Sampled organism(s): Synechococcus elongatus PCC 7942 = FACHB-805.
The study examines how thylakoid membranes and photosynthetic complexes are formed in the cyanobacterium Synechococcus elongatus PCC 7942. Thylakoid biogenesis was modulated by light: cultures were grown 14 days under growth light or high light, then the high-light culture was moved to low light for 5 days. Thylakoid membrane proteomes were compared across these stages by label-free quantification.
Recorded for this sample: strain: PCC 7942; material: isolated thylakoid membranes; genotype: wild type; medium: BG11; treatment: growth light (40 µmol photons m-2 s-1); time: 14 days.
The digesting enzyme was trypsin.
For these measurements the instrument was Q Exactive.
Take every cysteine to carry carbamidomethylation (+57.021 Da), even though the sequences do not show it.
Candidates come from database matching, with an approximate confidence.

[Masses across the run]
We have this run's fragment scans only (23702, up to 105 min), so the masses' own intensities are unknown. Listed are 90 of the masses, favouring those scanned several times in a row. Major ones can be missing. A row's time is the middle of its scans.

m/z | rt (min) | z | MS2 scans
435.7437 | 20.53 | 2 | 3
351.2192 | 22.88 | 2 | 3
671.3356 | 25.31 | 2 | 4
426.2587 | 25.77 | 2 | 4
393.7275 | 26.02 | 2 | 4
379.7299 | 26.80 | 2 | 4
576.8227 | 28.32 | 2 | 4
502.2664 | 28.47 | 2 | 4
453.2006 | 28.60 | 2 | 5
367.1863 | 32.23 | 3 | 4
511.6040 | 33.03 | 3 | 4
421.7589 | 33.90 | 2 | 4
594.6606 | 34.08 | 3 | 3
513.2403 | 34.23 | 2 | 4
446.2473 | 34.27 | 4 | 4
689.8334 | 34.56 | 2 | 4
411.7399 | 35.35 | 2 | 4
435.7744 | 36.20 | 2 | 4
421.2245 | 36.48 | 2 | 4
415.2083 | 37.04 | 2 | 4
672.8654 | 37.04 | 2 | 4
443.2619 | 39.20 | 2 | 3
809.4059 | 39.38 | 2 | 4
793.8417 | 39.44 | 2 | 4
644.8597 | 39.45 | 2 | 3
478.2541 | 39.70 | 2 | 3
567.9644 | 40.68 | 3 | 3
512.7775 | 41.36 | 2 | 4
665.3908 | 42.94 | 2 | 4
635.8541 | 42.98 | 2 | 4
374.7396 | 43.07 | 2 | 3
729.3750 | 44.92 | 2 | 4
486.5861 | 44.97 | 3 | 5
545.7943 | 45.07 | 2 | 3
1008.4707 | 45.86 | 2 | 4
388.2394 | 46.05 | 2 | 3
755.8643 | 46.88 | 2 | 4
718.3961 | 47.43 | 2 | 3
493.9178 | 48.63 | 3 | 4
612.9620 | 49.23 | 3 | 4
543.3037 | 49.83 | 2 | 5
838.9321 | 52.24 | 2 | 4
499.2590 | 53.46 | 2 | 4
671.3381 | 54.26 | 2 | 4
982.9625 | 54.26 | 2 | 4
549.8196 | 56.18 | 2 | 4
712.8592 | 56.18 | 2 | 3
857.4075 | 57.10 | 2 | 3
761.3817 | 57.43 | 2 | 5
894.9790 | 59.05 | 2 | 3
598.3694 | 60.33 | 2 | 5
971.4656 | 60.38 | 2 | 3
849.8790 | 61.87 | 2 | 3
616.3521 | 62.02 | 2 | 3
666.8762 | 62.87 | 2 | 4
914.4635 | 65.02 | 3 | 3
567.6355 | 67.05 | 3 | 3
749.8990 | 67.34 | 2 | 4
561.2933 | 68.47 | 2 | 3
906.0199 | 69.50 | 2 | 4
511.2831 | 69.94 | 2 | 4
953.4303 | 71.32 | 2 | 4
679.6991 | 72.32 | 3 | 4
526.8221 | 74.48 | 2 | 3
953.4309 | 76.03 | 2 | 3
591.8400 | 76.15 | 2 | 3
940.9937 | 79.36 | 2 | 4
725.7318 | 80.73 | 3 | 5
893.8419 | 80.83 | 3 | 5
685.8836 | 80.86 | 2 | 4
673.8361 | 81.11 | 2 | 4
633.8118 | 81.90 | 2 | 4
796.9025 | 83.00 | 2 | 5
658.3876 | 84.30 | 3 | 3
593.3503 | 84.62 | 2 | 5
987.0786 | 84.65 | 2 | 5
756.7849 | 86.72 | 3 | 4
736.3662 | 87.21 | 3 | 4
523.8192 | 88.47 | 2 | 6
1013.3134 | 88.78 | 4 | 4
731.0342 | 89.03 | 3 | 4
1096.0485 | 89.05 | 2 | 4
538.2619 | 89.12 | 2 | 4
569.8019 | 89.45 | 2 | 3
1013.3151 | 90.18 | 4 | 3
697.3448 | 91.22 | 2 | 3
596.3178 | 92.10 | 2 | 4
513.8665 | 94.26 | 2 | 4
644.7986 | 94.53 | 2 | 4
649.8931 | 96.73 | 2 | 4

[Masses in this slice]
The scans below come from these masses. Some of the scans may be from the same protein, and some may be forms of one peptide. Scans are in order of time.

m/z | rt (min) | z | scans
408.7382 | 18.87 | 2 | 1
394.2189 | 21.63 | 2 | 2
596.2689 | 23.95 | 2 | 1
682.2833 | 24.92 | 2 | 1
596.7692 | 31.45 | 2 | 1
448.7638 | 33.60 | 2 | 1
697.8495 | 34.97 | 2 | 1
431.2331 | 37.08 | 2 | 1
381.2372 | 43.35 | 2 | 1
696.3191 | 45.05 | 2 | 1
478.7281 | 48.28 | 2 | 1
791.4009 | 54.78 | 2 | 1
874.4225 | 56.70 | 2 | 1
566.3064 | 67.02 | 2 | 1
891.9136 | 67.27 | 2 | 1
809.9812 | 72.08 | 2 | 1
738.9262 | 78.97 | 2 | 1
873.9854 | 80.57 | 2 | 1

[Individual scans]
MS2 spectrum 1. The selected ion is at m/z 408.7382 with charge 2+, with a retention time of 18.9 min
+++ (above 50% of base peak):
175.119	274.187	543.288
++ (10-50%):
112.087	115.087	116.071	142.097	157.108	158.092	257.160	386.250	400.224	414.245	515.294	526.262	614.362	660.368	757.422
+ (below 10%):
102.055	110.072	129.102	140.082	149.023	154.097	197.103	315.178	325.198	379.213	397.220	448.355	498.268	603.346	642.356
Peak annotations: {"Imm-E": 102.055, "Imm-R-NH3": 112.087, "y1-H2O+": 157.108, "y1-NH3+": 158.092, "y1+": 175.119, "b2-NH3+": 197.103, "y2-NH3+": 257.160, "y2+": 274.187, "b3+": 315.178, "a4+": 386.250, "b4-NH3+": 397.220, "prec-NH3++": 400.224, "b4+": 414.245, "a5+": 515.294, "b5-NH3+": 526.262, "b5+": 543.288, "y5+": 603.346, "a6+": 614.362, "b6+": 642.356, "y6+": 660.368}
Best candidate: RGTVEVR - high
From: Anti-sigma factor antagonist (Synpcc7942_2121, Q31LB8)

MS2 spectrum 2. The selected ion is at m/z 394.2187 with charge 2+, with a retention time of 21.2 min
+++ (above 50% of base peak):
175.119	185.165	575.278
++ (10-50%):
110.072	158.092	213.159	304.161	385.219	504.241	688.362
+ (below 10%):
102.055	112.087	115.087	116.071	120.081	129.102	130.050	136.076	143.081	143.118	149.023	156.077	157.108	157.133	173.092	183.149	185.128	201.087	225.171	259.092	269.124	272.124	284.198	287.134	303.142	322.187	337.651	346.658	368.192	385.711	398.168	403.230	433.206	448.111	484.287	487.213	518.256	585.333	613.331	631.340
Peak annotations: {"Imm-E": 102.055, "Imm-R-NH3": 112.087, "int. AA-CO": 115.087, "int. AA": 143.081, "y1-H2O+": 157.108, "int. LA-CO": 157.133, "y1-NH3+": 158.092, "int. AE-CO": 173.092, "y1+": 175.119, "int. LA": 185.128, "a2+": 185.165, "int. AE": 201.087, "b2+": 213.159, "int. EE": 259.092, "int. AAE": 272.124, "b3+": 284.198, "y2-NH3+": 287.134, "y2+": 304.161, "y3+": 433.206, "y4-NH3+": 487.213, "y4+": 504.241, "y5+": 575.278, "y6+": 688.362}
Best candidate: VLAAEER - high
From: Probable short-chain dehydrogenase (Synpcc7942_1596, Q54767)

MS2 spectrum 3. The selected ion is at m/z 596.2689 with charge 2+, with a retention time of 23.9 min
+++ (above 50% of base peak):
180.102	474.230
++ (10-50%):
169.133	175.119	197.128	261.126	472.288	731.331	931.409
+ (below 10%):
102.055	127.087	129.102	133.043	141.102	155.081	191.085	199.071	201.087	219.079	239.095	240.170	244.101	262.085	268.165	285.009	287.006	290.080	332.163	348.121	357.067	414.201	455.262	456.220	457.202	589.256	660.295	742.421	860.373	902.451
Peak annotations: {"Imm-E": 102.055, "y1+": 175.119, "int. M[+15.9949]A-CO": 191.085, "b2-CH4SO+": 197.128, "int. AE": 201.087, "int. M[+15.9949]A": 219.079, "b2+": 261.126, "b3-CH4SO+": 268.165, "b3+": 332.163, "int. M[+15.9949]AE": 348.121, "y4-H2O+": 456.220, "y4-NH3+": 457.202, "y4+": 474.230, "y5+": 589.256, "y6+": 660.295, "y7+": 731.331, "y8+": 860.373, "y9+": 931.409}
Best candidate: LM[+15.9949]AEAADPSDR - high
From: EcsC family protein (Synpcc7942_1676, Q31ML3)

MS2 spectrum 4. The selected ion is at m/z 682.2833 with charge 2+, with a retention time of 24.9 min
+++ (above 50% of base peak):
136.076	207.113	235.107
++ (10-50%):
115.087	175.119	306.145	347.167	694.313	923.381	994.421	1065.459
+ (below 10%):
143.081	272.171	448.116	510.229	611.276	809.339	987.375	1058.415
Peak annotations: {"int. AA-CO": 115.087, "Imm-Y": 136.076, "int. AA": 143.081, "y1+": 175.119, "a2+": 207.113, "b2+": 235.107, "b3+": 306.145, "y3+": 347.167, "y4+": 510.229, "y5+": 611.276, "y6-CH4SO+": 694.313, "y7-CH4SO+": 809.339, "y8-CH4SO+": 923.381, "y8+": 987.375, "y9-CH4SO+": 994.421, "y9+": 1058.415, "y10-CH4SO+": 1065.459}
Best candidate: YAAANDM[+15.9949]TYGDR - high
From: Photosystem II reaction center Psb28 protein (psbW, Q8GIS4)

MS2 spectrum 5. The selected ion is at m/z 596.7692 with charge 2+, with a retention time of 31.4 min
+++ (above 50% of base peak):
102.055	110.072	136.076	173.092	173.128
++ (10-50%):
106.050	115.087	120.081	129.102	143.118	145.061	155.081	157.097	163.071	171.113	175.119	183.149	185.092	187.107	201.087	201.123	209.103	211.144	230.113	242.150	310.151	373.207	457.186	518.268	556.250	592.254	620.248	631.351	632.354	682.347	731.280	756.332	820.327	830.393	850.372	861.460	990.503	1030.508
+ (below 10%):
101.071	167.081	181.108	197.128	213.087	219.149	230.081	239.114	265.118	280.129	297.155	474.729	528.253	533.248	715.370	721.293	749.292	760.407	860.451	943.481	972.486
Peak annotations: -
Best candidate: no confident match

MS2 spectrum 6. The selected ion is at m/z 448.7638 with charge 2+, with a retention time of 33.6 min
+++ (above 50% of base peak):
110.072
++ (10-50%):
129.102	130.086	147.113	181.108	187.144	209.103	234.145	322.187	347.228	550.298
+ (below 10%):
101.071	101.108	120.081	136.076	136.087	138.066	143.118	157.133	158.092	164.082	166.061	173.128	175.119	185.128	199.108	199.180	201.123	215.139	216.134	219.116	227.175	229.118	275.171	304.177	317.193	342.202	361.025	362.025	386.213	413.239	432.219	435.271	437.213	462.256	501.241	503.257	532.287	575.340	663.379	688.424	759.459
Peak annotations: {"Imm-K": 101.108, "Imm-H": 110.072, "y1-H2O+": 129.102, "y1-NH3+": 130.086, "y1+": 147.113, "int. AI-CO": 157.133, "int. LS-CO": 173.128, "a2+": 181.108, "int. AI": 185.128, "int. IL-CO": 199.180, "int. LS": 201.123, "b2+": 209.103, "y2-H2O+": 216.134, "int. IL": 227.175, "int. LD": 229.118, "y2+": 234.145, "b3-H2O+": 304.177, "b3+": 322.187, "int. ILD": 342.202, "y3+": 347.228, "int. AILD": 413.239, "b4+": 435.271, "y4+": 462.256, "b5-H2O+": 532.287, "b5+": 550.298, "y5+": 575.340, "b6+": 663.379, "y6+": 688.424, "y7+": 759.459}
Best candidate: HAILDLSK - high
From: Anti-sigma factor antagonist (Synpcc7942_2121, Q31LB8)

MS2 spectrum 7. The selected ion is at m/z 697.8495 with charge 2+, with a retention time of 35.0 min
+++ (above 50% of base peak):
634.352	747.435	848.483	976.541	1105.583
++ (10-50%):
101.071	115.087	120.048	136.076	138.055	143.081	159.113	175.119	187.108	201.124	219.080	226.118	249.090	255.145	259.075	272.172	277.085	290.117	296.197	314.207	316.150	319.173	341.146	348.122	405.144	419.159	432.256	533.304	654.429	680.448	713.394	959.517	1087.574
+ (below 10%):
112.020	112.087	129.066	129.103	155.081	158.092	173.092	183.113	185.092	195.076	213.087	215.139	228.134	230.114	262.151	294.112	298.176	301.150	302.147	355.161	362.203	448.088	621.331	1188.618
Peak annotations: {"Imm-Q": 101.071, "Imm-R-NH3": 112.087, "a2+": 115.087, "b2+": 143.081, "y1-NH3+": 158.092, "y1+": 175.119, "int. TL": 215.139, "int. AM[+15.9949]": 219.080, "b3-CH4SO+": 226.118, "int. QT": 230.114, "int. M[+15.9949]E-CO": 249.090, "int. M[+15.9949]E-H2O": 259.075, "y2+": 262.151, "int. M[+15.9949]E": 277.085, "b3+": 290.117, "y3-NH3+": 302.147, "y3+": 319.173, "int. AM[+15.9949]E": 348.122, "b4-CH4SO+": 355.161, "int. M[+15.9949]EQ": 405.144, "b4+": 419.159, "y4+": 432.256, "y5+": 533.304, "y6+": 634.352, "y7+": 747.435, "y8+": 848.483, "y9-NH3+": 959.517, "y9+": 976.541, "y10-H2O+": 1087.574, "y10+": 1105.583, "y11-CH4SO+": 1188.618}
Best candidate: AAM[+15.9949]EQTLTTLGSR - high
From: EcsC family protein (Synpcc7942_1676, Q31ML3)

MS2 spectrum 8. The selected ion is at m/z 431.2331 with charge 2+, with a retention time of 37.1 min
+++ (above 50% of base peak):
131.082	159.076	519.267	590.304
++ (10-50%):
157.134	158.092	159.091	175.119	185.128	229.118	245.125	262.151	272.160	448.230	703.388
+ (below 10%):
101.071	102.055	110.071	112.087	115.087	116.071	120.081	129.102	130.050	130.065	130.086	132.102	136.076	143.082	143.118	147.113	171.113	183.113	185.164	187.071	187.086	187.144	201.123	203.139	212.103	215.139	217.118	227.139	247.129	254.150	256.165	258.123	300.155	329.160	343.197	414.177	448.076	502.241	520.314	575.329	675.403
Peak annotations: {"Imm-R-NH3": 112.087, "int. AA-CO": 115.087, "a2+": 131.082, "int. AA": 143.082, "int. AL-CO": 157.134, "y1-NH3+": 158.092, "b2+": 159.076, "Imm-W": 159.091, "y1+": 175.119, "int. AL": 185.128, "y2-NH3+": 245.125, "b3-H2O+": 254.150, "int. ALA": 256.165, "int. AW": 258.123, "y2+": 262.151, "b3+": 272.160, "int. AAW": 329.160, "b4+": 343.197, "y3+": 448.230, "y4-NH3+": 502.241, "y4+": 519.267, "y5+": 590.304, "y6+": 703.388}
Best candidate: SALAAWSR - high
From: Probable short-chain dehydrogenase (Synpcc7942_1596, Q54767)

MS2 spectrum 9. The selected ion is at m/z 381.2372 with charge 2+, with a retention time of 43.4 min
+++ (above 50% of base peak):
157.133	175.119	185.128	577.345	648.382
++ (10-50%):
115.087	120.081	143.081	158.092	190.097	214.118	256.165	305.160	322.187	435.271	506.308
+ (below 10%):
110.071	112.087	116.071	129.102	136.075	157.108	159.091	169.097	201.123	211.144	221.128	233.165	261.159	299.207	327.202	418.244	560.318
Peak annotations: {"Imm-R-NH3": 112.087, "int. AA-CO": 115.087, "Imm-F": 120.081, "int. AA": 143.081, "y1-H2O+": 157.108, "a2+": 157.133, "y1-NH3+": 158.092, "y1+": 175.119, "b2+": 185.128, "int. AAA": 214.118, "int. LF-CO": 233.165, "b3+": 256.165, "int. LF": 261.159, "a4+": 299.207, "y2-NH3+": 305.160, "y2+": 322.187, "b4+": 327.202, "y3-NH3+": 418.244, "y3+": 435.271, "y4+": 506.308, "y5-NH3+": 560.318, "y5+": 577.345, "y6+": 648.382}
Best candidate: LAAALFR - high
From: EcsC family protein (Synpcc7942_1676, Q31ML3)

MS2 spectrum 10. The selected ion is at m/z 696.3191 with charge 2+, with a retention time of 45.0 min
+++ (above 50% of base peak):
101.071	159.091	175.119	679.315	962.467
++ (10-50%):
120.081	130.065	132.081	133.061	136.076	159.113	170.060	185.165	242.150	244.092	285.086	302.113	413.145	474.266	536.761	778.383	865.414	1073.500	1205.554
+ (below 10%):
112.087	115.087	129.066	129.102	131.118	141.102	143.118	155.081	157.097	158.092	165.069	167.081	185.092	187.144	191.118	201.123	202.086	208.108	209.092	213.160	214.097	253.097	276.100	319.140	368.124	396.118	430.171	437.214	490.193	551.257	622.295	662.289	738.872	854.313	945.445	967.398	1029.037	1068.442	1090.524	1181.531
Peak annotations: {"Imm-Q": 101.071, "Imm-R-NH3": 112.087, "Imm-F": 120.081, "int. GA": 129.066, "int. VG-CO": 129.102, "int. VG": 157.097, "y1-NH3+": 158.092, "Imm-W": 159.091, "int. PS-H2O": 167.081, "y1+": 175.119, "int. PS": 185.092, "int. DQ": 244.092, "b2+": 302.113, "b3-NH3+": 413.145, "b3+": 430.171, "y3+": 437.214, "y10-H2O++": 536.761, "y4+": 551.257, "y5+": 622.295, "y6-NH3+": 662.289, "y6+": 679.315, "y7+": 778.383, "y8+": 865.414, "y9-NH3+": 945.445, "y9+": 962.467, "y10-NH3+": 1073.500, "y10+": 1090.524, "y11+": 1205.554}
Best candidate: WDQPSVGANFDR - high
From: Probable short-chain dehydrogenase (Synpcc7942_1596, Q54767)

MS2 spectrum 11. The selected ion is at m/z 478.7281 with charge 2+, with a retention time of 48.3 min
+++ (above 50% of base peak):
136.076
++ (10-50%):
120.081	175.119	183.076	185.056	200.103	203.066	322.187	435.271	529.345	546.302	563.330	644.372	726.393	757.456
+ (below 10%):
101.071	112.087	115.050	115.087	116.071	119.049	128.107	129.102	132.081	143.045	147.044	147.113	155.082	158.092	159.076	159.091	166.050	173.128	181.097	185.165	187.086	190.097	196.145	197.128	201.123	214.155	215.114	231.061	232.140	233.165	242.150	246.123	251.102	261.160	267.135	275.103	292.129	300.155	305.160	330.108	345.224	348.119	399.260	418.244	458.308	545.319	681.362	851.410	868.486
Peak annotations: {"Imm-Q": 101.071, "Imm-R-NH3": 112.087, "Imm-F": 120.081, "Imm-Y": 136.076, "y1-NH3+": 158.092, "y1+": 175.119, "a2+": 203.066, "int. QL-CO": 214.155, "b2+": 231.061, "int. LF-CO": 233.165, "int. QL": 242.150, "int. LF": 261.160, "int. YQ": 292.129, "y2-NH3+": 305.160, "y2+": 322.187, "y3-NH3+": 418.244, "y3+": 435.271, "y4-H2O+": 545.319, "y4-NH3+": 546.302, "y4+": 563.330, "y5+": 726.393}
Best candidate: DDYQLFR - high
From: Anti-sigma factor antagonist (Synpcc7942_2121, Q31LB8)

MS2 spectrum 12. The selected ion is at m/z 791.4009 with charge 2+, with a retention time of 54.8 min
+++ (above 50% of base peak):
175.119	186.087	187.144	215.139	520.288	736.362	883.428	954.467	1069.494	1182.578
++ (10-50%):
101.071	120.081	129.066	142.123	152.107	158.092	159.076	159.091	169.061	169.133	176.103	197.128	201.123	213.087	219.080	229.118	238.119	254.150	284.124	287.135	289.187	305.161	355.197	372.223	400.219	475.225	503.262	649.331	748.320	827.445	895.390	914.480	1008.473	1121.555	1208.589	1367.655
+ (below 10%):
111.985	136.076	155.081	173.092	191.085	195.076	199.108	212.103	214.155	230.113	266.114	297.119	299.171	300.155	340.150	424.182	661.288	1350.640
Peak annotations: {"Imm-Q": 101.071, "Imm-F": 120.081, "y1-NH3+": 158.092, "int. TG": 159.076, "y1+": 175.119, "int. GQ": 186.087, "a2+": 187.144, "b2-H2O+": 197.128, "int. PT": 199.108, "int. LD-CO": 201.123, "b2+": 215.139, "int. LD": 229.118, "b3-H2O+": 254.150, "int. TGQ": 287.135, "int. GQL": 299.171, "int. LDA": 300.155, "y2-NH3+": 305.161, "a4+": 372.223, "b4+": 400.219, "y4-NH3+": 503.262, "y4+": 520.288, "y5+": 649.331, "y6+": 736.362, "y7+": 883.428, "y8+": 954.467, "y9+": 1069.494, "y10+": 1182.578, "y12-NH3+": 1350.640, "y12+": 1367.655}
Best candidate: LTGQLDAFSEPTFR - high
From: Anti-sigma factor antagonist (Synpcc7942_2121, Q31LB8)

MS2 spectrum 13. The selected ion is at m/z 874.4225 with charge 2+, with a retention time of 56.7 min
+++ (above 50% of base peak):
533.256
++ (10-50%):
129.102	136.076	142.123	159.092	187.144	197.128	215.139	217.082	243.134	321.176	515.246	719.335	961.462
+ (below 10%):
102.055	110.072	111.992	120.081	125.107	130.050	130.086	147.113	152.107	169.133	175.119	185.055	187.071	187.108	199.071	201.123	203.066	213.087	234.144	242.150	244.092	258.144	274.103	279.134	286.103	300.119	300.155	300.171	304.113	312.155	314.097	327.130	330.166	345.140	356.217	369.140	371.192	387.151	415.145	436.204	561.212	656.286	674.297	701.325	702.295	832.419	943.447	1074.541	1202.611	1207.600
Peak annotations: {"Imm-E": 102.055, "y1-H2O+": 129.102, "y1-NH3+": 130.086, "y1+": 147.113, "Imm-W": 159.092, "int. DS-H2O": 185.055, "int. EG": 187.071, "a2+": 187.144, "b2-H2O+": 197.128, "int. TD-H2O": 199.071, "int. DS": 203.066, "int. PD": 213.087, "b2+": 215.139, "int. TD": 217.082, "y2+": 234.144, "int. GAI": 242.150, "int. IE": 243.134, "int. SEG": 274.103, "int. TDS-H2O": 286.103, "int. PDS": 300.119, "int. LW": 300.171, "int. TDS": 304.113, "b3-H2O+": 312.155, "y3+": 321.176, "b3+": 330.166, "int. SEGA": 345.140, "int. IEL": 356.217, "int. EGAI": 371.192, "int. PDSS": 387.151, "y4+": 436.204, "y5-H2O+": 515.246, "y5+": 533.256, "b7-H2O+": 656.286, "b7+": 674.297, "y6-H2O+": 701.325, "y6+": 719.335, "y7+": 832.419, "y8-H2O+": 943.447, "y8+": 961.462, "y9+": 1074.541, "y11+": 1202.611}
Best candidate: LTDSEGAIELWPDSSK - high
From: Photosystem II reaction center Psb28 protein (psbW, Q8GIS4)

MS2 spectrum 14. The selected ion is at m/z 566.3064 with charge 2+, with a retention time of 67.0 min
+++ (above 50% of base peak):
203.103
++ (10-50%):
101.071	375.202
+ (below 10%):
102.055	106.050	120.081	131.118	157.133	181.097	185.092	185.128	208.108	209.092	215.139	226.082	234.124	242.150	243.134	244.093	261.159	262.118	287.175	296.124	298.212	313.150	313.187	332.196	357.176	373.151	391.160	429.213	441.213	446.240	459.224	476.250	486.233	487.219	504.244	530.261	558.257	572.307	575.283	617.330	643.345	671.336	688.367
Peak annotations: {"Imm-Q": 101.071, "Imm-E": 102.055, "y1+": 106.050, "Imm-F": 120.081, "int. LA-CO": 157.133, "y2-H2O+": 185.092, "int. LA": 185.128, "y2+": 203.103, "a2+": 215.139, "int. EN-H2O": 226.082, "int. NF-CO": 234.124, "int. LQ": 242.150, "b2+": 243.134, "int. EN": 244.093, "int. FL": 261.159, "int. NF": 262.118, "int. LAL": 298.212, "y3-H2O+": 313.150, "int. ALQ": 313.187, "int. FLA": 332.196, "b3+": 357.176, "int. ENF-H2O": 373.151, "int. NFL": 375.202, "int. ENF": 391.160, "int. NFLA": 446.240, "a4+": 476.250, "b4-H2O+": 486.233, "b4-NH3+": 487.219, "b4+": 504.244, "b5+": 617.330, "b6-NH3+": 671.336, "b6+": 688.367}
Best candidate: LENFLALQPS - high
From: Anti-sigma factor antagonist (Synpcc7942_2121, Q31LB8)

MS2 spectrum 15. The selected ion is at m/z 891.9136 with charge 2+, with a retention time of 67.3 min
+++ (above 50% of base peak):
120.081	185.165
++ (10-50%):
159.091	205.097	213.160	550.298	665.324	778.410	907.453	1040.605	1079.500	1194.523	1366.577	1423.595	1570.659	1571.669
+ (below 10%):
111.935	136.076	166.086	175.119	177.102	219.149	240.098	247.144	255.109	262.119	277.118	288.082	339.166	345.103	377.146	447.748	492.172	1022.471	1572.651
Peak annotations: {"Imm-F": 120.081, "y1+": 166.086, "int. FG-CO": 177.102, "a2+": 185.165, "int. FG": 205.097, "b2+": 213.160, "int. VF-CO": 219.149, "int. VF": 247.144, "int. FGG": 262.119, "y2-H2O+": 277.118, "int. GDD": 288.082, "int. GGDD": 345.103, "int. FGGD": 377.146, "y4+": 550.298, "y5+": 665.324, "y6+": 778.410, "y7+": 907.453, "y8+": 1022.471, "y9+": 1079.500, "y10+": 1194.523, "y12+": 1366.577, "y13+": 1423.595, "y14+": 1570.659, "y14+ M+1": 1571.669}
Best candidate: LVFGGDDGDELDRVEF - high
From: Photosystem II reaction center Psb28 protein (psbW, Q8GIS4)

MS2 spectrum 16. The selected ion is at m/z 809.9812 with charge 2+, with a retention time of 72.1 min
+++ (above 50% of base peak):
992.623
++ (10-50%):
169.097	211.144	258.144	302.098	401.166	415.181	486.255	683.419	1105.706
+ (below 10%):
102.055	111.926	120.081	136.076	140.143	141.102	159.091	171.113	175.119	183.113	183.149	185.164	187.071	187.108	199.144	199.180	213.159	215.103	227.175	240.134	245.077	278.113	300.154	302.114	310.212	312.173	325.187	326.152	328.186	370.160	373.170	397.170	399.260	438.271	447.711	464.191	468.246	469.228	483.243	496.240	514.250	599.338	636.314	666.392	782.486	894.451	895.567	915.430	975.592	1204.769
Peak annotations: {"Imm-E": 102.055, "b2+": 171.113, "y1+": 175.119, "int. LP-CO": 183.149, "int. VL-CO": 185.164, "int. GE": 187.071, "int. DV-CO": 187.108, "int. LP": 211.144, "int. VL": 213.159, "int. DV": 215.103, "int. ED": 245.077, "b3+": 300.154, "int. GED": 302.098, "int. VLP": 310.212, "int. PIN": 325.187, "int. DVL": 328.186, "b4-H2O+": 397.170, "int. GEDV": 401.166, "b4+": 415.181, "int. PINL": 438.271, "a5+": 486.255, "b5-H2O+": 496.240, "b5+": 514.250, "y6-NH3+": 666.392, "y6+": 683.419, "y7+": 782.486, "y8+": 895.567, "y9-NH3+": 975.592, "y9+": 992.623, "y10+": 1105.706, "y11+": 1204.769}
Best candidate: IGEDVLPLVPINLAR - high
From: Secretion protein HlyD (Synpcc7942_1399, Q31NE0)

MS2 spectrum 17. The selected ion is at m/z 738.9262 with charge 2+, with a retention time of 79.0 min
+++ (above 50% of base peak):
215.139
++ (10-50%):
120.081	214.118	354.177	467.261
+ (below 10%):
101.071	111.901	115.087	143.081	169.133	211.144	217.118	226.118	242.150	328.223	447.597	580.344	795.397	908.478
Peak annotations: {"Imm-Q": 101.071, "a2+": 115.087, "b2+": 143.081, "int. LP": 211.144, "b3+": 214.118, "y2+": 215.139, "int. PQ": 226.118, "int. QL": 242.150, "y3+": 328.223, "int. PQQ": 354.177, "int. PQQL": 467.261, "int. PQQLI": 580.344, "b8+": 795.397, "b9+": 908.478}
Best candidate: AAALDPQQLIQLPV - fairly high
From: EcsC family protein (Synpcc7942_1676, Q31ML3)

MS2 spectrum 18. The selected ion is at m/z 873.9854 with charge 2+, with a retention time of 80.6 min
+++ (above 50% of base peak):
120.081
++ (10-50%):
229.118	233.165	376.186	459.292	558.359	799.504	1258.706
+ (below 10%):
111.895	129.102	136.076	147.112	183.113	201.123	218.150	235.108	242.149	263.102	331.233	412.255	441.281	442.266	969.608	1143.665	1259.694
Peak annotations: {"Imm-F": 120.081, "y1-H2O+": 129.102, "y1+": 147.112, "a2+": 201.123, "y2+": 218.150, "b2+": 229.118, "int. DF-CO": 235.108, "int. QL": 242.149, "int. DF": 263.102, "y3+": 331.233, "b3+": 376.186, "int. ALVQ": 412.255, "y4-H2O+": 441.281, "y4-NH3+": 442.266, "y4+": 459.292, "y5+": 558.359, "y8+": 799.504, "y10+": 969.608, "y12+": 1143.665, "y13+": 1258.706}
Best candidate: IDFIDSSGLGALVQLAK - high
From: Anti-sigma factor antagonist (Synpcc7942_2121, Q31LB8)

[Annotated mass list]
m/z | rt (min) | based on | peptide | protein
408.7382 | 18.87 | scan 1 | RGTVEVR | Anti-sigma factor antagonist (Q31LB8)
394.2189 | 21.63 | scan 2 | VLAAEER | Probable short-chain dehydrogenase (Q54767)
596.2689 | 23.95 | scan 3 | LM[+15.9949]AEAADPSDR | EcsC family protein (Q31ML3)
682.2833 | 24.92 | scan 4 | YAAANDM[+15.9949]TYGDR | psbW
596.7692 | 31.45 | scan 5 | not assigned | -
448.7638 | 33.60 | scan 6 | HAILDLSK | Anti-sigma factor antagonist (Q31LB8)
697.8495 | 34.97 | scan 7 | AAM[+15.9949]EQTLTTLGSR | EcsC family protein (Q31ML3)
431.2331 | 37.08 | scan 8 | SALAAWSR | Probable short-chain dehydrogenase (Q54767)
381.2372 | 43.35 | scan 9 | LAAALFR | EcsC family protein (Q31ML3)
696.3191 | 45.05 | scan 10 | WDQPSVGANFDR | Probable short-chain dehydrogenase (Q54767)
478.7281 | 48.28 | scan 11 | DDYQLFR | Anti-sigma factor antagonist (Q31LB8)
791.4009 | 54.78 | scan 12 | LTGQLDAFSEPTFR | Anti-sigma factor antagonist (Q31LB8)
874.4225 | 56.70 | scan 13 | LTDSEGAIELWPDSSK | psbW
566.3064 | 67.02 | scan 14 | LENFLALQPS | Anti-sigma factor antagonist (Q31LB8)
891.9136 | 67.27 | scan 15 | LVFGGDDGDELDRVEF | psbW
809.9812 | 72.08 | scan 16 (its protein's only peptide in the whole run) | IGEDVLPLVPINLAR | Secretion protein HlyD (Q31NE0) (rests on one peptide)
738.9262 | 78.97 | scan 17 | AAALDPQQLIQLPV | EcsC family protein (Q31ML3)
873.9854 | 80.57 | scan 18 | IDFIDSSGLGALVQLAK | Anti-sigma factor antagonist (Q31LB8)

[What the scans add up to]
- Scans 1, 6, 11, 12, 14 and 18: 6 peptides of Anti-sigma factor antagonist (Synpcc7942_2121, Q31LB8). These scans cover residues 20-47, 60-84 and 110-119 of its 130 residues.
- Scans 2, 8 and 10: 3 peptides of Probable short-chain dehydrogenase (Synpcc7942_1596, Q54767). These scans cover residues 164-178 and 197-208 of its 245 residues.
- Scans 3, 7, 9 and 17: 4 peptides of EcsC family protein (Synpcc7942_1676, Q31ML3). These scans cover residues 2-15, 34-44, 92-98 and 148-160 of its 217 residues.
- Scans 4, 13 and 15: 3 peptides of Photosystem II reaction center Psb28 protein (psbW, Q8GIS4). These scans cover residues 60-91 and 111-122 of its 124 residues.